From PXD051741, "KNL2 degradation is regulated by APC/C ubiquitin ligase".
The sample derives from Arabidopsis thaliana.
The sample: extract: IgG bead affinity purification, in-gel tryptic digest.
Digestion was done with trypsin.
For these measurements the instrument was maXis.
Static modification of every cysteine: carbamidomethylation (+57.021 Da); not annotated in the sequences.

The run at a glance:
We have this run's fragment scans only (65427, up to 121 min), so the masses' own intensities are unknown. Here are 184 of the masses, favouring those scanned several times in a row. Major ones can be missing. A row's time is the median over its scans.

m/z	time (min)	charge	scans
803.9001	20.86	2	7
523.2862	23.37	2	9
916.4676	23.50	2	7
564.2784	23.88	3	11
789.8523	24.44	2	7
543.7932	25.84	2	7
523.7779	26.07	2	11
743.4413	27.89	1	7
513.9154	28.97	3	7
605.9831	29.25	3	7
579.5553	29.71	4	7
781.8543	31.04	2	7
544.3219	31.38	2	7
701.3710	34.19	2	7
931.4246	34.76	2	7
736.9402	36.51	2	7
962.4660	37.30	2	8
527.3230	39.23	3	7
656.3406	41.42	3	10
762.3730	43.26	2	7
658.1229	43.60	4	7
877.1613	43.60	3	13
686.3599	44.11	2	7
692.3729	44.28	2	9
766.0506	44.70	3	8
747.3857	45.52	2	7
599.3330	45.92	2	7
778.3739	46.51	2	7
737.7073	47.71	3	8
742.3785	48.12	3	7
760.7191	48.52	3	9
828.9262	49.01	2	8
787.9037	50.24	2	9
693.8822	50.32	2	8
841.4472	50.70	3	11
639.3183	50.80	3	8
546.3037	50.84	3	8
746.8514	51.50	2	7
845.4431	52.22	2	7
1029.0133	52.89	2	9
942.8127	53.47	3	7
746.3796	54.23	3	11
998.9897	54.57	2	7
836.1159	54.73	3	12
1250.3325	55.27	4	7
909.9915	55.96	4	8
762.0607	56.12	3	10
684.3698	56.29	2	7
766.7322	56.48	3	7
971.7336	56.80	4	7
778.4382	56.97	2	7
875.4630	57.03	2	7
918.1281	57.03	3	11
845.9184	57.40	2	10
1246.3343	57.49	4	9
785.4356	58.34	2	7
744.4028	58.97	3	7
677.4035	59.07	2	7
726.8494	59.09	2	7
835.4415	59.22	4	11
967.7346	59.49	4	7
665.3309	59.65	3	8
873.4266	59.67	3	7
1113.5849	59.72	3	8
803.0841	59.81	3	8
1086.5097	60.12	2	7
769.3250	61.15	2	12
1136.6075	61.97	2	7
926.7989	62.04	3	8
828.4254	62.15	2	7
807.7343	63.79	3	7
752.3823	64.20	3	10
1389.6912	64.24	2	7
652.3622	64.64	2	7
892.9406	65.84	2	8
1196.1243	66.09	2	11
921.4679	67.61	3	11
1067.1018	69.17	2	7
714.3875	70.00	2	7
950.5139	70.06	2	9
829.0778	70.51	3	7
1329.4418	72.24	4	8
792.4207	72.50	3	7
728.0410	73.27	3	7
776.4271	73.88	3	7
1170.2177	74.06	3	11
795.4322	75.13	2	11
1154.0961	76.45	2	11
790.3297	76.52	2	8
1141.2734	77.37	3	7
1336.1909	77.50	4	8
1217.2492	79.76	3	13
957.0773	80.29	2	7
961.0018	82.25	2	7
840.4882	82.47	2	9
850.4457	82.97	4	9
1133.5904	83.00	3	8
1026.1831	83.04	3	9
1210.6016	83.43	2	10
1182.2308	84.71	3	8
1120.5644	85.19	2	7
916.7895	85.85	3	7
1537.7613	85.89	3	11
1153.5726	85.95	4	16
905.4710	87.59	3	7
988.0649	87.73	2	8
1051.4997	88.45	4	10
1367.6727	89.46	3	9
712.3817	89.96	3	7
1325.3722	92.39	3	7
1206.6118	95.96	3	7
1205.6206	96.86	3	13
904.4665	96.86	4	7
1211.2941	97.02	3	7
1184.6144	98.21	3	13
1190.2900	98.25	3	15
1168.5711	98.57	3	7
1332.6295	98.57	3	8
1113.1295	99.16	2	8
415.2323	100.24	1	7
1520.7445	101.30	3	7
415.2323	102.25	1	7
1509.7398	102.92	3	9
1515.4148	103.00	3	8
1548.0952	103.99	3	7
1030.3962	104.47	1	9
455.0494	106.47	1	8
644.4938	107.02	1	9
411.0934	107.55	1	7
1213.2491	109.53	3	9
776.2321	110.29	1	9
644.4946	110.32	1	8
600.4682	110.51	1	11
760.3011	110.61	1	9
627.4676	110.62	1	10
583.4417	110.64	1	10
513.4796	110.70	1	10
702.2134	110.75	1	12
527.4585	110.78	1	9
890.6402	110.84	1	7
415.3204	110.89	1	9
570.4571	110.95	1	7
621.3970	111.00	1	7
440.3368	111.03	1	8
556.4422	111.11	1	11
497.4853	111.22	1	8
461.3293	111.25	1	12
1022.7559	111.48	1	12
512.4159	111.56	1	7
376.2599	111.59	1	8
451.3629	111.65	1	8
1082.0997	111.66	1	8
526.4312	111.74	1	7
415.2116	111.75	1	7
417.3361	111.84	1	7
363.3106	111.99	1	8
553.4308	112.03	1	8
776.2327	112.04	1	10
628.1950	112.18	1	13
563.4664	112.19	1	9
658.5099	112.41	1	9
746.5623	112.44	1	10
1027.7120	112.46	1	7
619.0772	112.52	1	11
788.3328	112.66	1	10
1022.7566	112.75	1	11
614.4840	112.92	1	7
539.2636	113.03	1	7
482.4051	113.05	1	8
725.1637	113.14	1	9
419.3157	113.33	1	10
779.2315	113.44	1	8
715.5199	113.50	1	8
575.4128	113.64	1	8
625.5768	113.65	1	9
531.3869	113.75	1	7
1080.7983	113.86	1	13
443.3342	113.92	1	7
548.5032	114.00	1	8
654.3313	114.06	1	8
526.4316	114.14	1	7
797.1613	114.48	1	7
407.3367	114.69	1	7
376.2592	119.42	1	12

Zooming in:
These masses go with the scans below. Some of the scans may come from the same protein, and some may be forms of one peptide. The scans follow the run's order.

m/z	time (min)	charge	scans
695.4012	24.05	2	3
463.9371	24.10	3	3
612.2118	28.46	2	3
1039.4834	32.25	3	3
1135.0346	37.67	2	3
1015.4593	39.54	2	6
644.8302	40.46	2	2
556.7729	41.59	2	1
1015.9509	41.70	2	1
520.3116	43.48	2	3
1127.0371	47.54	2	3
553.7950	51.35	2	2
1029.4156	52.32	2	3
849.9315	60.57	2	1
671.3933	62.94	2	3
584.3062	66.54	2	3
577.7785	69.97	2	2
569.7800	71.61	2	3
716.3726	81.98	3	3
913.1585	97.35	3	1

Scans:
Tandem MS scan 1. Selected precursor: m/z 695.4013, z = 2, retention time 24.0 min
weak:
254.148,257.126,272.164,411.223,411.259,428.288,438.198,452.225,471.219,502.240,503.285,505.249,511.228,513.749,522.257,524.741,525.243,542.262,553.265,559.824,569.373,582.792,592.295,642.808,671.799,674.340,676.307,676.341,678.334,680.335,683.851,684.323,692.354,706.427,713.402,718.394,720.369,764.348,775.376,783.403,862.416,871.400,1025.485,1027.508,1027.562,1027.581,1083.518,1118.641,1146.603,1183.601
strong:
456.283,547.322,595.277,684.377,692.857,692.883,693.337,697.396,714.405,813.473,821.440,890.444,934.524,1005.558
Ion assignments: 684.377 is y6, 821.440 is y7, 934.524 is y8, 547.322 is y5, 456.283 is b5, 1005.558 is y9, 706.427 is b7, 254.148 is b3-H2O, 411.223 is y7^2, 428.288 is a5, 1118.641 is y10, 272.164 is b3, 503.285 is y9^2, 559.824 is y10^2, 569.373 is b6
Leading candidate: GTLLALHHSATLR 99%

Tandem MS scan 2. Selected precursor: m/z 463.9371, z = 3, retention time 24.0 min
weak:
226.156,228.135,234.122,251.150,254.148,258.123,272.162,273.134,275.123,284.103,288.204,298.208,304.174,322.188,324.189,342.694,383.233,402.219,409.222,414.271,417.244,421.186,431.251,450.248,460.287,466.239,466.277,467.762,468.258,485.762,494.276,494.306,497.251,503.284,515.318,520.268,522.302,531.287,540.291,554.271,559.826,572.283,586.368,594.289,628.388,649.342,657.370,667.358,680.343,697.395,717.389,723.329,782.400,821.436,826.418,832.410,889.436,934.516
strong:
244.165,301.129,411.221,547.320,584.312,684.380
The same neutral mass as scan 1, in a different charge state and at about the same time. The peaks in common include scan 1's b3, y5, y6, y7, y7^2, y8, y9^2 and y10^2.
Ion assignments: 684.380 is y6, 547.320 is y5, 411.221 is y7^2, 244.165 is a3, 821.436 is y7, 254.148 is b3-H2O, 503.284 is y9^2, 288.204 is y2, 322.188 is ALH internal, 559.826 is y10^2, 342.694 is y6^2, 251.150 is LH internal, 460.287 is y4, 402.219 is y7-H2O^2, 275.123 is HH internal, 494.276 is y9-H2O^2, 667.358 is y6-NH3, 467.762 is y8^2, 934.516 is y8, 272.162 is b3
Leading candidate: GTLLALHHSATLR 99%

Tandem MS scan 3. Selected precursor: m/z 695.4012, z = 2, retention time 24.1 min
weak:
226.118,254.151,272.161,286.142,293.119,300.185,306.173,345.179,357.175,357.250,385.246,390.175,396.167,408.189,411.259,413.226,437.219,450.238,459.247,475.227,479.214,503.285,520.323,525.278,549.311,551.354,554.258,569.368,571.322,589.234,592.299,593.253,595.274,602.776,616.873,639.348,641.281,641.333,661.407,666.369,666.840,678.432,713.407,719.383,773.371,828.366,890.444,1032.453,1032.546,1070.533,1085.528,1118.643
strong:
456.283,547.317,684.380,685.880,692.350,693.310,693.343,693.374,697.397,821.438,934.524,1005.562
The same precursor as scan 1 and at about the same time. The peaks in common include scan 1's b6, y5, y6, y7, y8, y9, y9^2 and y10.
Ion assignments: 684.380 is y6, 1005.562 is y9, 821.438 is y7, 456.283 is b5, 547.317 is y5, 934.524 is y8, 385.246 is b4, 357.250 is a4, 272.161 is b3, 1118.643 is y10, 254.151 is b3-H2O, 503.285 is y9^2, 551.354 is b6-H2O, 569.368 is b6, 459.247 is ALHH internal, 666.369 is y6-H2O
Leading candidate: GTLLALHHSATLR 99%

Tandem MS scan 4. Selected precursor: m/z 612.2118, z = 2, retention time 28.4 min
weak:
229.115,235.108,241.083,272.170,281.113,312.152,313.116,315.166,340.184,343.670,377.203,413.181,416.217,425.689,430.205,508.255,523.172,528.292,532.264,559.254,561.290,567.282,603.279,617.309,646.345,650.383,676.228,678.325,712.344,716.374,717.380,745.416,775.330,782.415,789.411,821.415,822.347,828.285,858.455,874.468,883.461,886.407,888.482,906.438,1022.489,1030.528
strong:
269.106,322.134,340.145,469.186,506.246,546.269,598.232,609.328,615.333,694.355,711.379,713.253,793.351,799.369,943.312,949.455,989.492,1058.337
Ion assignments: 269.106 is b2, 469.186 is b4, 322.134 is b3-H2O, 1058.337 is b9, 713.253 is b6, 340.145 is b3, 943.312 is b8, 598.232 is b5, 828.285 is b7, 281.113 is y2, 312.152 is a3
Leading candidate: HMAEEDDDDF 99%

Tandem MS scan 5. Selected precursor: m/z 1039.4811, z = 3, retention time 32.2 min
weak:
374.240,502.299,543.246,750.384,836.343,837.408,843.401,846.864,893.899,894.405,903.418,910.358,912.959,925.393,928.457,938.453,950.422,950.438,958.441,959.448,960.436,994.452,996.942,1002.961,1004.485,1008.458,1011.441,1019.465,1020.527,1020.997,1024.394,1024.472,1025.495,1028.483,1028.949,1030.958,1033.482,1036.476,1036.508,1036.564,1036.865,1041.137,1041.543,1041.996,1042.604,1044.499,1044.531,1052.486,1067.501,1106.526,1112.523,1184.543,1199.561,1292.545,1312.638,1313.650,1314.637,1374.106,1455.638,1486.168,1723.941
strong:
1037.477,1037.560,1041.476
Ion assignments: 1037.477 is b19-H2O^2, 1199.561 is y11, 1033.482 is precursor-H2O^3, 912.959 is y17^2, 959.448 is b17^2, 894.405 is b16-NH3^2, 1112.523 is y10, 1025.495 is y9, 893.899 is b16-H2O^2, 1002.961 is b18^2, 938.453 is y8, 1292.545 is b11, 950.438 is b17-H2O^2, 750.384 is y6, 502.299 is y4, 837.408 is y7, 1008.458 is y9-NH3, 1313.650 is y12+i, 374.240 is y3, 1312.638 is y12, 994.452 is b18-NH3^2
Leading candidate: TQDVEM[+15.9949]KDNNTPSQSIISSSTSTM[+15.9949]QNLK 90%

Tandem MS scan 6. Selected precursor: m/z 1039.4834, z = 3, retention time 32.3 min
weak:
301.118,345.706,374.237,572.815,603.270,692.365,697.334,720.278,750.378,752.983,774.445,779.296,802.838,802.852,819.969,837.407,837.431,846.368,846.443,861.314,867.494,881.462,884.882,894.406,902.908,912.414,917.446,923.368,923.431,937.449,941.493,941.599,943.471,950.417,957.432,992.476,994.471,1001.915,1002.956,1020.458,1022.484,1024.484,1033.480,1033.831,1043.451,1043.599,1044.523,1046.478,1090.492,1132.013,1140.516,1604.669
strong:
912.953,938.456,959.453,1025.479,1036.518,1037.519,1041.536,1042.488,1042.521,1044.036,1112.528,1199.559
The same precursor as scan 5 and at about the same time. Shared peaks include scan 5's y3, y6, y7, y8, y9, y10, y11 and y17^2.
Ion assignments: 1199.559 is y11, 912.953 is y17^2, 938.456 is y8, 959.453 is b17^2, 1112.528 is y10, 1025.479 is y9, 894.406 is b16-NH3^2, 837.407 is y7, 1033.480 is precursor-H2O^3, 1046.478 is b19^2, 1140.516 is b21^2, 374.237 is y3, 1002.956 is b18^2, 902.908 is b16^2, 802.852 is b14^2, 1132.013 is b21-NH3^2, 750.378 is y6, 846.368 is b15^2, 1604.669 is b14, 720.278 is b6
Leading candidate: TQDVEM[+15.9949]KDNNTPSQSIISSSTSTM[+15.9949]QNLK 90%

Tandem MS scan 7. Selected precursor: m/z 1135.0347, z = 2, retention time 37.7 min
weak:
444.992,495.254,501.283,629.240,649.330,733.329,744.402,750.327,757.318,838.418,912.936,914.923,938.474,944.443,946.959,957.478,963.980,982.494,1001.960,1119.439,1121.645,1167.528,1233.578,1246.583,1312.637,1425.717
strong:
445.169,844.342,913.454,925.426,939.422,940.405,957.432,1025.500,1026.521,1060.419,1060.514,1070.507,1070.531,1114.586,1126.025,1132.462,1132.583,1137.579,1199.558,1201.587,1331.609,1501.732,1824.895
Compared with scan 5, the neutral mass is about 847.37 Da lighter. Shared peaks include scan 5's y8, y9, y11 and y12. Shifted by that mass: scan 5's b11 to 445.169 (b4 here).
Ion assignments: 445.169 is b4, 1126.025 is precursor-H2O^2, 1070.507 is b10, 844.342 is b8, 1824.895 is y17, 957.432 is b9, 1025.500 is y9, 940.405 is b9-NH3, 1199.558 is y11, 939.422 is b9-H2O, 1331.609 is b13, 1425.717 is y13, 757.318 is b7, 1312.637 is y12, 912.936 is y17^2, 649.330 is y5, 938.474 is y8
Leading candidate: DNNTPSQSIISSSTSTM[+15.9949]QNLK 90%

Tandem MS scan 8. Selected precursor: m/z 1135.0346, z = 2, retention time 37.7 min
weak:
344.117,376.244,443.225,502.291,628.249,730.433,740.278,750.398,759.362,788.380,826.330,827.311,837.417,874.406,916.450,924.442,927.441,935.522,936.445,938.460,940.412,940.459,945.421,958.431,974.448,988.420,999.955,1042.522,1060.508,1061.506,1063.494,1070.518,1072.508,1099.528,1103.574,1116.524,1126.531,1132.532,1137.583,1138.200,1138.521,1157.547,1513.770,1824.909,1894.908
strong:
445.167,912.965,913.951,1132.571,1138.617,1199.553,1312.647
Same precursor as scan 7 and at about the same time. The peaks in common include that scan's b4, b10, y8, y11, y12 and y17.
Ion assignments: 445.167 is b4, 1199.553 is y11, 1312.647 is y12, 912.965 is y17^2, 1126.531 is precursor-NH3^2, 1070.518 is b10, 837.417 is y7, 1824.909 is y17, 1157.547 is b11, 740.278 is b7-NH3, 940.412 is b9-NH3, 344.117 is b3, 1042.522 is a10, 826.330 is b8-H2O, 938.460 is y8, 502.291 is y4, 827.311 is b8-NH3
Leading candidate: DNNTPSQSIISSSTSTM[+15.9949]QNLK 90%

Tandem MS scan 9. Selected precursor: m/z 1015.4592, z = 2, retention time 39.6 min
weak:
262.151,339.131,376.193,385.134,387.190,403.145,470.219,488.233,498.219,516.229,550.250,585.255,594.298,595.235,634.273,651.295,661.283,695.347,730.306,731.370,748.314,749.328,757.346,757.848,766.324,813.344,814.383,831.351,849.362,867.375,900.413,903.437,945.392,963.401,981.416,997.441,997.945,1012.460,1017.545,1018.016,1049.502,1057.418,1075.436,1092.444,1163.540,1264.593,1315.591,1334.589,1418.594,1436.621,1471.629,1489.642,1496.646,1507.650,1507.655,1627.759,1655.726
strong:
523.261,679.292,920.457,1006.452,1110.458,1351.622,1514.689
Ion assignments: 920.457 is y8, 1351.622 is y12, 1514.689 is y13, 1110.458 is b10, 679.292 is b6, 523.261 is y4, 1006.452 is precursor-H2O^2, 498.219 is b5-H2O, 1264.593 is y11, 1163.540 is y10, 594.298 is y5, 1092.444 is b10-H2O, 516.229 is b5, 376.193 is y3, 661.283 is b6-H2O, 695.347 is y6, 1049.502 is y9, 403.145 is b4, 385.134 is b4-H2O, 766.324 is b7, 757.848 is y13^2, 867.375 is b8, 981.416 is b9, 748.314 is b7-H2O, 849.362 is b8-H2O, 488.233 is a5, 262.151 is y2, 900.413 is y16^2, 1627.759 is y14, 651.295 is a6, 1334.589 is y12-NH3, 1489.642 is b14-H2O, 814.383 is y14^2, 903.437 is y8-NH3, 963.401 is b9-H2O, 1436.621 is b13, 749.328 is y13-NH3^2, 1507.655 is b14, 1418.594 is b13-H2O, 387.190 is TGDI internal
Leading candidate: ETGDIYSTNEPQTAFNSR 99%

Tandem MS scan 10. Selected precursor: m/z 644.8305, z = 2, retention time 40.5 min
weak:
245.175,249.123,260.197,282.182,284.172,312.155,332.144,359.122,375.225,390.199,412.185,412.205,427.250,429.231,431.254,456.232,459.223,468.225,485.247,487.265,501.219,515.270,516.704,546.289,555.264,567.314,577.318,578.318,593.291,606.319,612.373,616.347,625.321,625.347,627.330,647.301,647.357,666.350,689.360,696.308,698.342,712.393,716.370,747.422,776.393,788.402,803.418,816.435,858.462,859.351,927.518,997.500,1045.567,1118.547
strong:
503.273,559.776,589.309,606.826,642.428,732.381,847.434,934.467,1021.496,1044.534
Ion assignments: 1021.496 is y9, 934.467 is y8, 847.434 is y7, 559.776 is y10^2, 503.273 is y4, 776.393 is y6, 375.225 is y3, 1118.547 is y10, 689.360 is y5, 459.223 is y8-NH3^2, 260.197 is y2
Leading candidate: GLPSSASWQDLK 99%

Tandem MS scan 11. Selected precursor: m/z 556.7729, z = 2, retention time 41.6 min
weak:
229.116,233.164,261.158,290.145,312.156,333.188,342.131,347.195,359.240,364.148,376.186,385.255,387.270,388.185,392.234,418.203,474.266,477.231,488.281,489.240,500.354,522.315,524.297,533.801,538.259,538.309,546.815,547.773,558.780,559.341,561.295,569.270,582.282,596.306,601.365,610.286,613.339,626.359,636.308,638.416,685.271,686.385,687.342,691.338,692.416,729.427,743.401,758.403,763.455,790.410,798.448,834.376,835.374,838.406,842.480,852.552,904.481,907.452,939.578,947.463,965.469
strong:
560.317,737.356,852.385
Ion assignments: 852.385 is y7, 737.356 is y6, 489.240 is y4, 636.308 is y5, 233.164 is a2, 965.469 is y8, 418.203 is y3, 376.186 is b3, 261.158 is b2, 477.231 is b4, 290.145 is y2, 947.463 is y8-H2O, 834.376 is y7-H2O, 229.116 is LD internal, 364.148 is DTF internal
Leading candidate: FLDTFAQDR 99%

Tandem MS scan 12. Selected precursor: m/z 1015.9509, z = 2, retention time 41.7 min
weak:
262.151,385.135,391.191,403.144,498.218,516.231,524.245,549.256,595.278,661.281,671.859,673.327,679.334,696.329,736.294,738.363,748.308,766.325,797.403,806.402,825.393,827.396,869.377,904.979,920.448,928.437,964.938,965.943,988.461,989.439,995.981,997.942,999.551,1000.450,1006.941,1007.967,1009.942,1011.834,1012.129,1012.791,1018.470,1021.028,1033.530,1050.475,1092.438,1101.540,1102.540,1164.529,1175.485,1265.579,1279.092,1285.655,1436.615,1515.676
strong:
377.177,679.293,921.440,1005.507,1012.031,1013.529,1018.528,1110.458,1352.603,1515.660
Relative to scan 9, this peptide measures about 0.98 Da heavier. Shared peaks include scan 9's b4, b5, b6, b7, b10, b13 and y2. Shifted by that mass: that scan's y3 to 377.177, y4 to 524.245, y5 to 595.278, y6 to 696.329, y8 to 921.440.
Ion assignments: 921.440 is y8, 679.293 is b6, 1352.603 is y12, 1110.458 is b10, 377.177 is y3, 1050.475 is y9, 1006.941 is precursor-H2O^2, 661.281 is b6-H2O, 262.151 is y2, 1265.579 is y11, 516.231 is b5, 385.135 is b4-H2O, 696.329 is y6, 403.144 is b4, 1515.676 is y13, 524.245 is y4, 748.308 is b7-H2O, 1164.529 is y10, 1092.438 is b10-H2O, 498.218 is b5-H2O, 766.325 is b7, 595.278 is y5, 1436.615 is b13
Leading candidate: ETGDIYSTNEPQTAFN[+0.9840]SR 99%

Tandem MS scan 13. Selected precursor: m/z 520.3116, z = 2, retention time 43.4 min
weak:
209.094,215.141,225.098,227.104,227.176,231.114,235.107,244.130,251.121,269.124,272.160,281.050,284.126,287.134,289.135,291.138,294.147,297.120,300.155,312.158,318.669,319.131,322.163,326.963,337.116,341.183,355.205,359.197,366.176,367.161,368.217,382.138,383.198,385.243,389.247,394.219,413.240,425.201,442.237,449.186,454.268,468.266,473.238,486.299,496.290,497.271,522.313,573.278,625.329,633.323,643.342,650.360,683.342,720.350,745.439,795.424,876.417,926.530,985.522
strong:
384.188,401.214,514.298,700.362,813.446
Ion assignments: 813.446 is y7, 700.362 is y6, 384.188 is y3-NH3, 514.298 is y4, 401.214 is y3, 300.155 is LGE internal, 643.342 is y5, 227.176 is b2, 926.530 is y8, 227.104 is PE internal, 413.240 is LLGE internal, 497.271 is y4-NH3, 287.134 is y2-NH3, 683.342 is y6-NH3, 496.290 is y4-H2O, 625.329 is y5-H2O, 209.094 is PE-H2O internal
Leading candidate: LLLGEIPER 99%

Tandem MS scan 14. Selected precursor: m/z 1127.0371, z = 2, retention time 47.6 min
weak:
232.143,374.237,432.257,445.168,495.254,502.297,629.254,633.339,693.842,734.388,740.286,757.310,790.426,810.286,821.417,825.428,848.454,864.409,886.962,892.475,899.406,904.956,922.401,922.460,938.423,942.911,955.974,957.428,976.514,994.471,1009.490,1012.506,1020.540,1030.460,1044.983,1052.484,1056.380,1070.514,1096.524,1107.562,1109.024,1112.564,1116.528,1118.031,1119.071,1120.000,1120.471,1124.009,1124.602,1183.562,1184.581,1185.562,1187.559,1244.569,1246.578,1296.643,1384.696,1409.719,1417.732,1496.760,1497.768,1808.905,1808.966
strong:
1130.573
Compared with scan 8, the neutral mass is about 15.99 Da lighter. Shared peaks include that scan's b4, b10 and y4. Shifted by that mass: that scan's y7 to 821.417, y8 to 922.460, y11 to 1183.562, y12 to 1296.643, y17 to 1808.905.
Ion assignments: 904.956 is y17^2, 1118.031 is precursor-H2O^2, 1296.643 is y12, 1183.562 is y11, 1070.514 is b10, 445.168 is b4, 1009.490 is y9, 1052.484 is b10-H2O, 1808.905 is y17, 502.297 is y4, 957.428 is b9, 821.417 is y7, 633.339 is y5, 1096.524 is y10, 922.460 is y8, 1012.506 is y19^2, 734.388 is y6, 757.310 is b7, 740.286 is b7-NH3, 1496.760 is y14, 1244.569 is b12, 629.254 is b6, 374.237 is y3, 1409.719 is y13
Leading candidate: DNNTPSQSIISSSTSTMQNLK 99%

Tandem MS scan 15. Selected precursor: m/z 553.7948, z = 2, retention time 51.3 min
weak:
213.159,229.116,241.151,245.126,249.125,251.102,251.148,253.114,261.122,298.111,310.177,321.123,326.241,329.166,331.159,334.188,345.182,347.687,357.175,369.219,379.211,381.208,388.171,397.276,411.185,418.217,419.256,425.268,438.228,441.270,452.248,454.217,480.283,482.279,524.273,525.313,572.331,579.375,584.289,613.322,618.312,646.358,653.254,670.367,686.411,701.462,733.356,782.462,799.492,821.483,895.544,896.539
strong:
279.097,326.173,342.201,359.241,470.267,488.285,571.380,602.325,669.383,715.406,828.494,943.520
Ion assignments: 602.325 is y5, 715.406 is y6, 828.494 is y7, 943.520 is y8, 470.267 is y4-H2O, 488.285 is y4, 359.241 is y3, 342.201 is DLL internal, 279.097 is b2, 251.102 is a2, 357.175 is LNE internal
Leading candidate: YDLLNELAR 99%

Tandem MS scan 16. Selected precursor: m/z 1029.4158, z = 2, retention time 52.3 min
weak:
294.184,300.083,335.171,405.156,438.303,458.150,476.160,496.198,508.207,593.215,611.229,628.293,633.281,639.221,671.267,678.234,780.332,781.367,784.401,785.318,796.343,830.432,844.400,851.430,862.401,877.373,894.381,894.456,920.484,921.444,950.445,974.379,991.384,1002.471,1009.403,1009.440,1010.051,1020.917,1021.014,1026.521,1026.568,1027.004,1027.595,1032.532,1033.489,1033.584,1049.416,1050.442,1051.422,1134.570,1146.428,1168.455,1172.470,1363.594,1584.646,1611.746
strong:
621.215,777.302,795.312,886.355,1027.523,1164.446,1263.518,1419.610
Ion assignments: 1263.518 is y10, 1164.446 is y9, 795.312 is b8, 777.302 is b8-H2O, 1419.610 is y12, 886.355 is y7, 621.215 is b6-H2O, 894.381 is b9, 639.221 is b6, 476.160 is b5, 785.318 is y6, 458.150 is b5-H2O, 1020.917 is precursor-NH3^2, 991.384 is b10-H2O, 508.207 is y4, 1172.470 is b11, 678.234 is b7-H2O, 611.229 is a6, 1009.403 is b10, 1146.428 is y9-H2O, 1049.416 is y8, 671.267 is y5, 300.083 is b3-H2O
Leading candidate: DSDGTYGVVDYTNYDDMK 99%

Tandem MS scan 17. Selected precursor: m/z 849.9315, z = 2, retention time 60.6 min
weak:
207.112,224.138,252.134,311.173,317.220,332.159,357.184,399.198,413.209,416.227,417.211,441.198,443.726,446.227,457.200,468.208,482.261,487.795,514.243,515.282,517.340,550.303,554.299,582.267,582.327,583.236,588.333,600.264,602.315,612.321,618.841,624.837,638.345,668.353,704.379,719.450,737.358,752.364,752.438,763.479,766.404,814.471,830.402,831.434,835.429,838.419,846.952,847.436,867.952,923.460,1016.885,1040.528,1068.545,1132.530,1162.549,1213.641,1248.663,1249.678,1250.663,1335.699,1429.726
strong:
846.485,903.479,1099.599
Ion assignments: 1099.599 is y11, 903.479 is y9, 600.264 is b5, 1429.726 is y14, 1213.641 is y12, 443.726 is y9-NH3^2, 468.208 is b4-H2O, 583.236 is b5-NH3, 252.134 is b2-H2O, 517.340 is y5, 550.303 is y11^2, 317.220 is y3, 311.173 is NPV internal
Leading candidate: [+42.0106]-LNSENPVADAESIVAK 35%; else something else 65%

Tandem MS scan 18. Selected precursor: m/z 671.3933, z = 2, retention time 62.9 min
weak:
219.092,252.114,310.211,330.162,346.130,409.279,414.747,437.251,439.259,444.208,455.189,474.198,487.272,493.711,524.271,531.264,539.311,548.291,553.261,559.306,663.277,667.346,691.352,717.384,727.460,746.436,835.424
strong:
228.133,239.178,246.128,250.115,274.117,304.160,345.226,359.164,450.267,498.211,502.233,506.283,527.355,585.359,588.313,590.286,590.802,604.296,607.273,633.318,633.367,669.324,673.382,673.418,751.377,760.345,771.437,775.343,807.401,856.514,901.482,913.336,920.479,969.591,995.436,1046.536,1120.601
Ion assignments: 274.117 is b2, 527.355 is y5, 969.591 is y9, 856.514 is y8, 246.128 is a2, 727.460 is y7
Leading candidate: SWVIESLPGILK 90%

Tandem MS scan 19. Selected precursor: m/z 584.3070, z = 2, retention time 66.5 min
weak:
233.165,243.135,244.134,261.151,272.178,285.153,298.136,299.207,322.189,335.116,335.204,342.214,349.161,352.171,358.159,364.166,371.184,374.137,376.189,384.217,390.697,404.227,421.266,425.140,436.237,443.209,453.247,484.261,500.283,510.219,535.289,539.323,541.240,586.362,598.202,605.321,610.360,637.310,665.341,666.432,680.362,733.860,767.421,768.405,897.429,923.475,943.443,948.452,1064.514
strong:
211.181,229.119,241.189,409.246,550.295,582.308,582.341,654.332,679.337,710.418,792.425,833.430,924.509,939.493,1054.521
Ion assignments: 679.337 is y5, 939.493 is y7, 792.425 is y6, 550.295 is y4, 1054.521 is y8, 229.119 is b2, 376.189 is b3, 358.159 is EEV internal, 322.189 is y2, 404.227 is y3-NH3
Leading candidate: IDFLEEVFR 99%

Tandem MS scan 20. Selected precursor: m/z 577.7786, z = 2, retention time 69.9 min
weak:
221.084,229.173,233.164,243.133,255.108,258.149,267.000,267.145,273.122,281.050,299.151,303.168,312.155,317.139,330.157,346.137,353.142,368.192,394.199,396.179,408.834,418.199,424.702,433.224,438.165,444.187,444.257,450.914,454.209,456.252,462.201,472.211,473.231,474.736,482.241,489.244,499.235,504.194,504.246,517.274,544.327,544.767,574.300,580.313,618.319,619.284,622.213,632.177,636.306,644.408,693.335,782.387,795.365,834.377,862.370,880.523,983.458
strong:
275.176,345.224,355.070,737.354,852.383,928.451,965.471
Against scan 11, the neutral mass is about 42.01 Da heavier. Recurring here: scan 11's y4, y5, y7 and y8. Shifted by that mass: that scan's b2 to 303.168, b3 to 418.199.
Ion assignments: 852.383 is y7, 275.176 is a2, 965.471 is y8, 737.354 is b6, 418.199 is b3, 834.377 is y7-H2O, 636.306 is y5, 472.211 is y4-NH3, 489.244 is y4, 619.284 is y5-NH3, 462.201 is FAQD internal, 273.122 is y2-NH3, 303.168 is b2
Leading candidate: [+42.0106]-FLDTFAQDR 85%; else something else 15%

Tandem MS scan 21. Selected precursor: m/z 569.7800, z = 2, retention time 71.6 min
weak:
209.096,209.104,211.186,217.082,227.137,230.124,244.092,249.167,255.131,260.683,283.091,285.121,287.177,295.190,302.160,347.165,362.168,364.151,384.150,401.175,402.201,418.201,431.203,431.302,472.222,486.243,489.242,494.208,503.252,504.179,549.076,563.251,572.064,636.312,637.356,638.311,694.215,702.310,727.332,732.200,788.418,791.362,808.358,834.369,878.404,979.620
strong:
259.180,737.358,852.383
Against scan 11, this peptide measures about 26.01 Da heavier. The peaks in common include scan 11's y3, y4, y5, y6 and y7. Moved by the same mass: scan 11's b2 to 287.177, b3 to 402.201, b4 to 503.252.
Ion assignments: 852.383 is y7, 259.180 is a2, 737.358 is y6, 636.312 is y5, 402.201 is b3, 287.177 is b2, 217.082 is DT internal, 834.369 is y7-H2O, 401.175 is y3-NH3, 364.151 is DTF internal, 489.242 is y4, 503.252 is b4, 472.222 is y4-NH3, 244.092 is QD internal, 418.201 is y3
Leading candidate: [+26.0157]-FLDTFAQDR 80%; else something else 20%

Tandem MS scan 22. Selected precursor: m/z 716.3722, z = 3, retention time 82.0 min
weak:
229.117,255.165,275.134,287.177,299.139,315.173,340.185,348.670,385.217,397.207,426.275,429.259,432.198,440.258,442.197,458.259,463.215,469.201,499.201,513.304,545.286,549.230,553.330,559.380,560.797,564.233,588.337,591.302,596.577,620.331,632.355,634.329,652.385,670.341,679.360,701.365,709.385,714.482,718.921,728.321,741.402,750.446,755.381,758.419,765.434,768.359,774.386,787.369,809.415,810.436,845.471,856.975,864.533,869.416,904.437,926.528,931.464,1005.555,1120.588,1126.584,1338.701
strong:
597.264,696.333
Ion assignments: 597.264 is y6, 696.333 is y7, 1120.588 is b11, 440.258 is b5-H2O, 1338.701 is b13, 809.415 is y8, 458.259 is b5, 348.670 is y7^2, 1005.555 is b10, 299.139 is y6^2, 229.117 is LD internal, 442.197 is PGSEA internal, 553.330 is b6-H2O
Leading candidate: LTGSVLSSFLDFALVPGSEAH 50%; else LTGSVISSFLDFALVPGSEAH 40%
The I/L forms fit the peaks equally well.

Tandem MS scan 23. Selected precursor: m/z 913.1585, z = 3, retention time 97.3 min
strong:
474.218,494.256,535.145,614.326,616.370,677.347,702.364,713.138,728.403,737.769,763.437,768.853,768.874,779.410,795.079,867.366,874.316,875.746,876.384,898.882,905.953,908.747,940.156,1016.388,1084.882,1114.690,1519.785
Ion assignments: 763.437 is y6, 616.370 is y5, 768.853 is b12^2
Leading candidate: HLPAELEIYCYFIVLLFLIDQK 45%; else something else 55%

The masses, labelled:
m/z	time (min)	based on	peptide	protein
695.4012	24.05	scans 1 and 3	GTLLALHHSATLR	RPN3A
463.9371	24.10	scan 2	GTLLALHHSATLR	RPN3A
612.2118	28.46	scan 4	HMAEEDDDDF	RPN3A
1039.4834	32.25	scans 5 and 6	TQDVEM[+15.9949]KDNNTPSQSIISSSTSTM[+15.9949]QNLK	RPN3A
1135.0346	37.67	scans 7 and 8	DNNTPSQSIISSSTSTM[+15.9949]QNLK	RPN3A
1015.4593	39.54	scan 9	ETGDIYSTNEPQTAFNSR	RPN3A (or a close relative)
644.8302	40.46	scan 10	GLPSSASWQDLK	SR34A (or a close relative)
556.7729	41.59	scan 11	FLDTFAQDR	RPN3A
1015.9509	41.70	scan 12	ETGDIYSTNEPQTAFN[+0.9840]SR	RPN3A (or a close relative)
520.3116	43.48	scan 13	LLLGEIPER	RPN3A (or a close relative)
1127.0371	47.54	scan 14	DNNTPSQSIISSSTSTMQNLK	RPN3A
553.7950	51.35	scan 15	YDLLNELAR	ABCG36 (or a close relative)
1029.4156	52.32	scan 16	DSDGTYGVVDYTNYDDMK	SR34A
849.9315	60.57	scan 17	[+42.0106]-LNSENPVADAESIVAK (only a guess)	RPN3A, if the peptide is right
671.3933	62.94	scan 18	SWVIESLPGILK	MSJ1.26
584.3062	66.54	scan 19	IDFLEEVFR	MSJ1.26
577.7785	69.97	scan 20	[+42.0106]-FLDTFAQDR	RPN3A
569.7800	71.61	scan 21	[+26.0157]-FLDTFAQDR (uncertain)	RPN3A, if the peptide is right
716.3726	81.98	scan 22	LTGSVLSSFLDFALVPGSEAH (I or L uncertain)	RPN3A (or a close relative)
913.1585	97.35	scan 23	HLPAELEIYCYFIVLLFLIDQK (only a guess)	RPN3A (or a close relative), if the peptide is right

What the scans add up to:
- Scans 1, 2, 3, 4, 5, 6, 7, 8, 9, 11, 12, 13, 14, 20 and 22: 8 peptides of 26S proteasome non-ATPase regulatory subunit 3 homolog A (RPN3A, Q9LNU4). These scans cover residues 2-29, 61-81, 183-195, 290-298, 335-343, 418-435 and 479-488 of its 488 residues. 3 of the peptides could also come from a close relative. Scans 17, 21 and 23 may belong here too.
- Scans 10 and 16: 2 peptides of Serine/arginine-rich splicing factor SR34A (SR34A, A2RVS6). These scans cover residues 128-139 and 156-173 of its 300 residues. 1 of the peptides could also come from a close relative.
- Scans 18 and 19: 2 peptides of DNA polymerase V family (MSJ1.26, Q9FGF4). These scans cover residues 632-643 and 1167-1175 of its 1306 residues.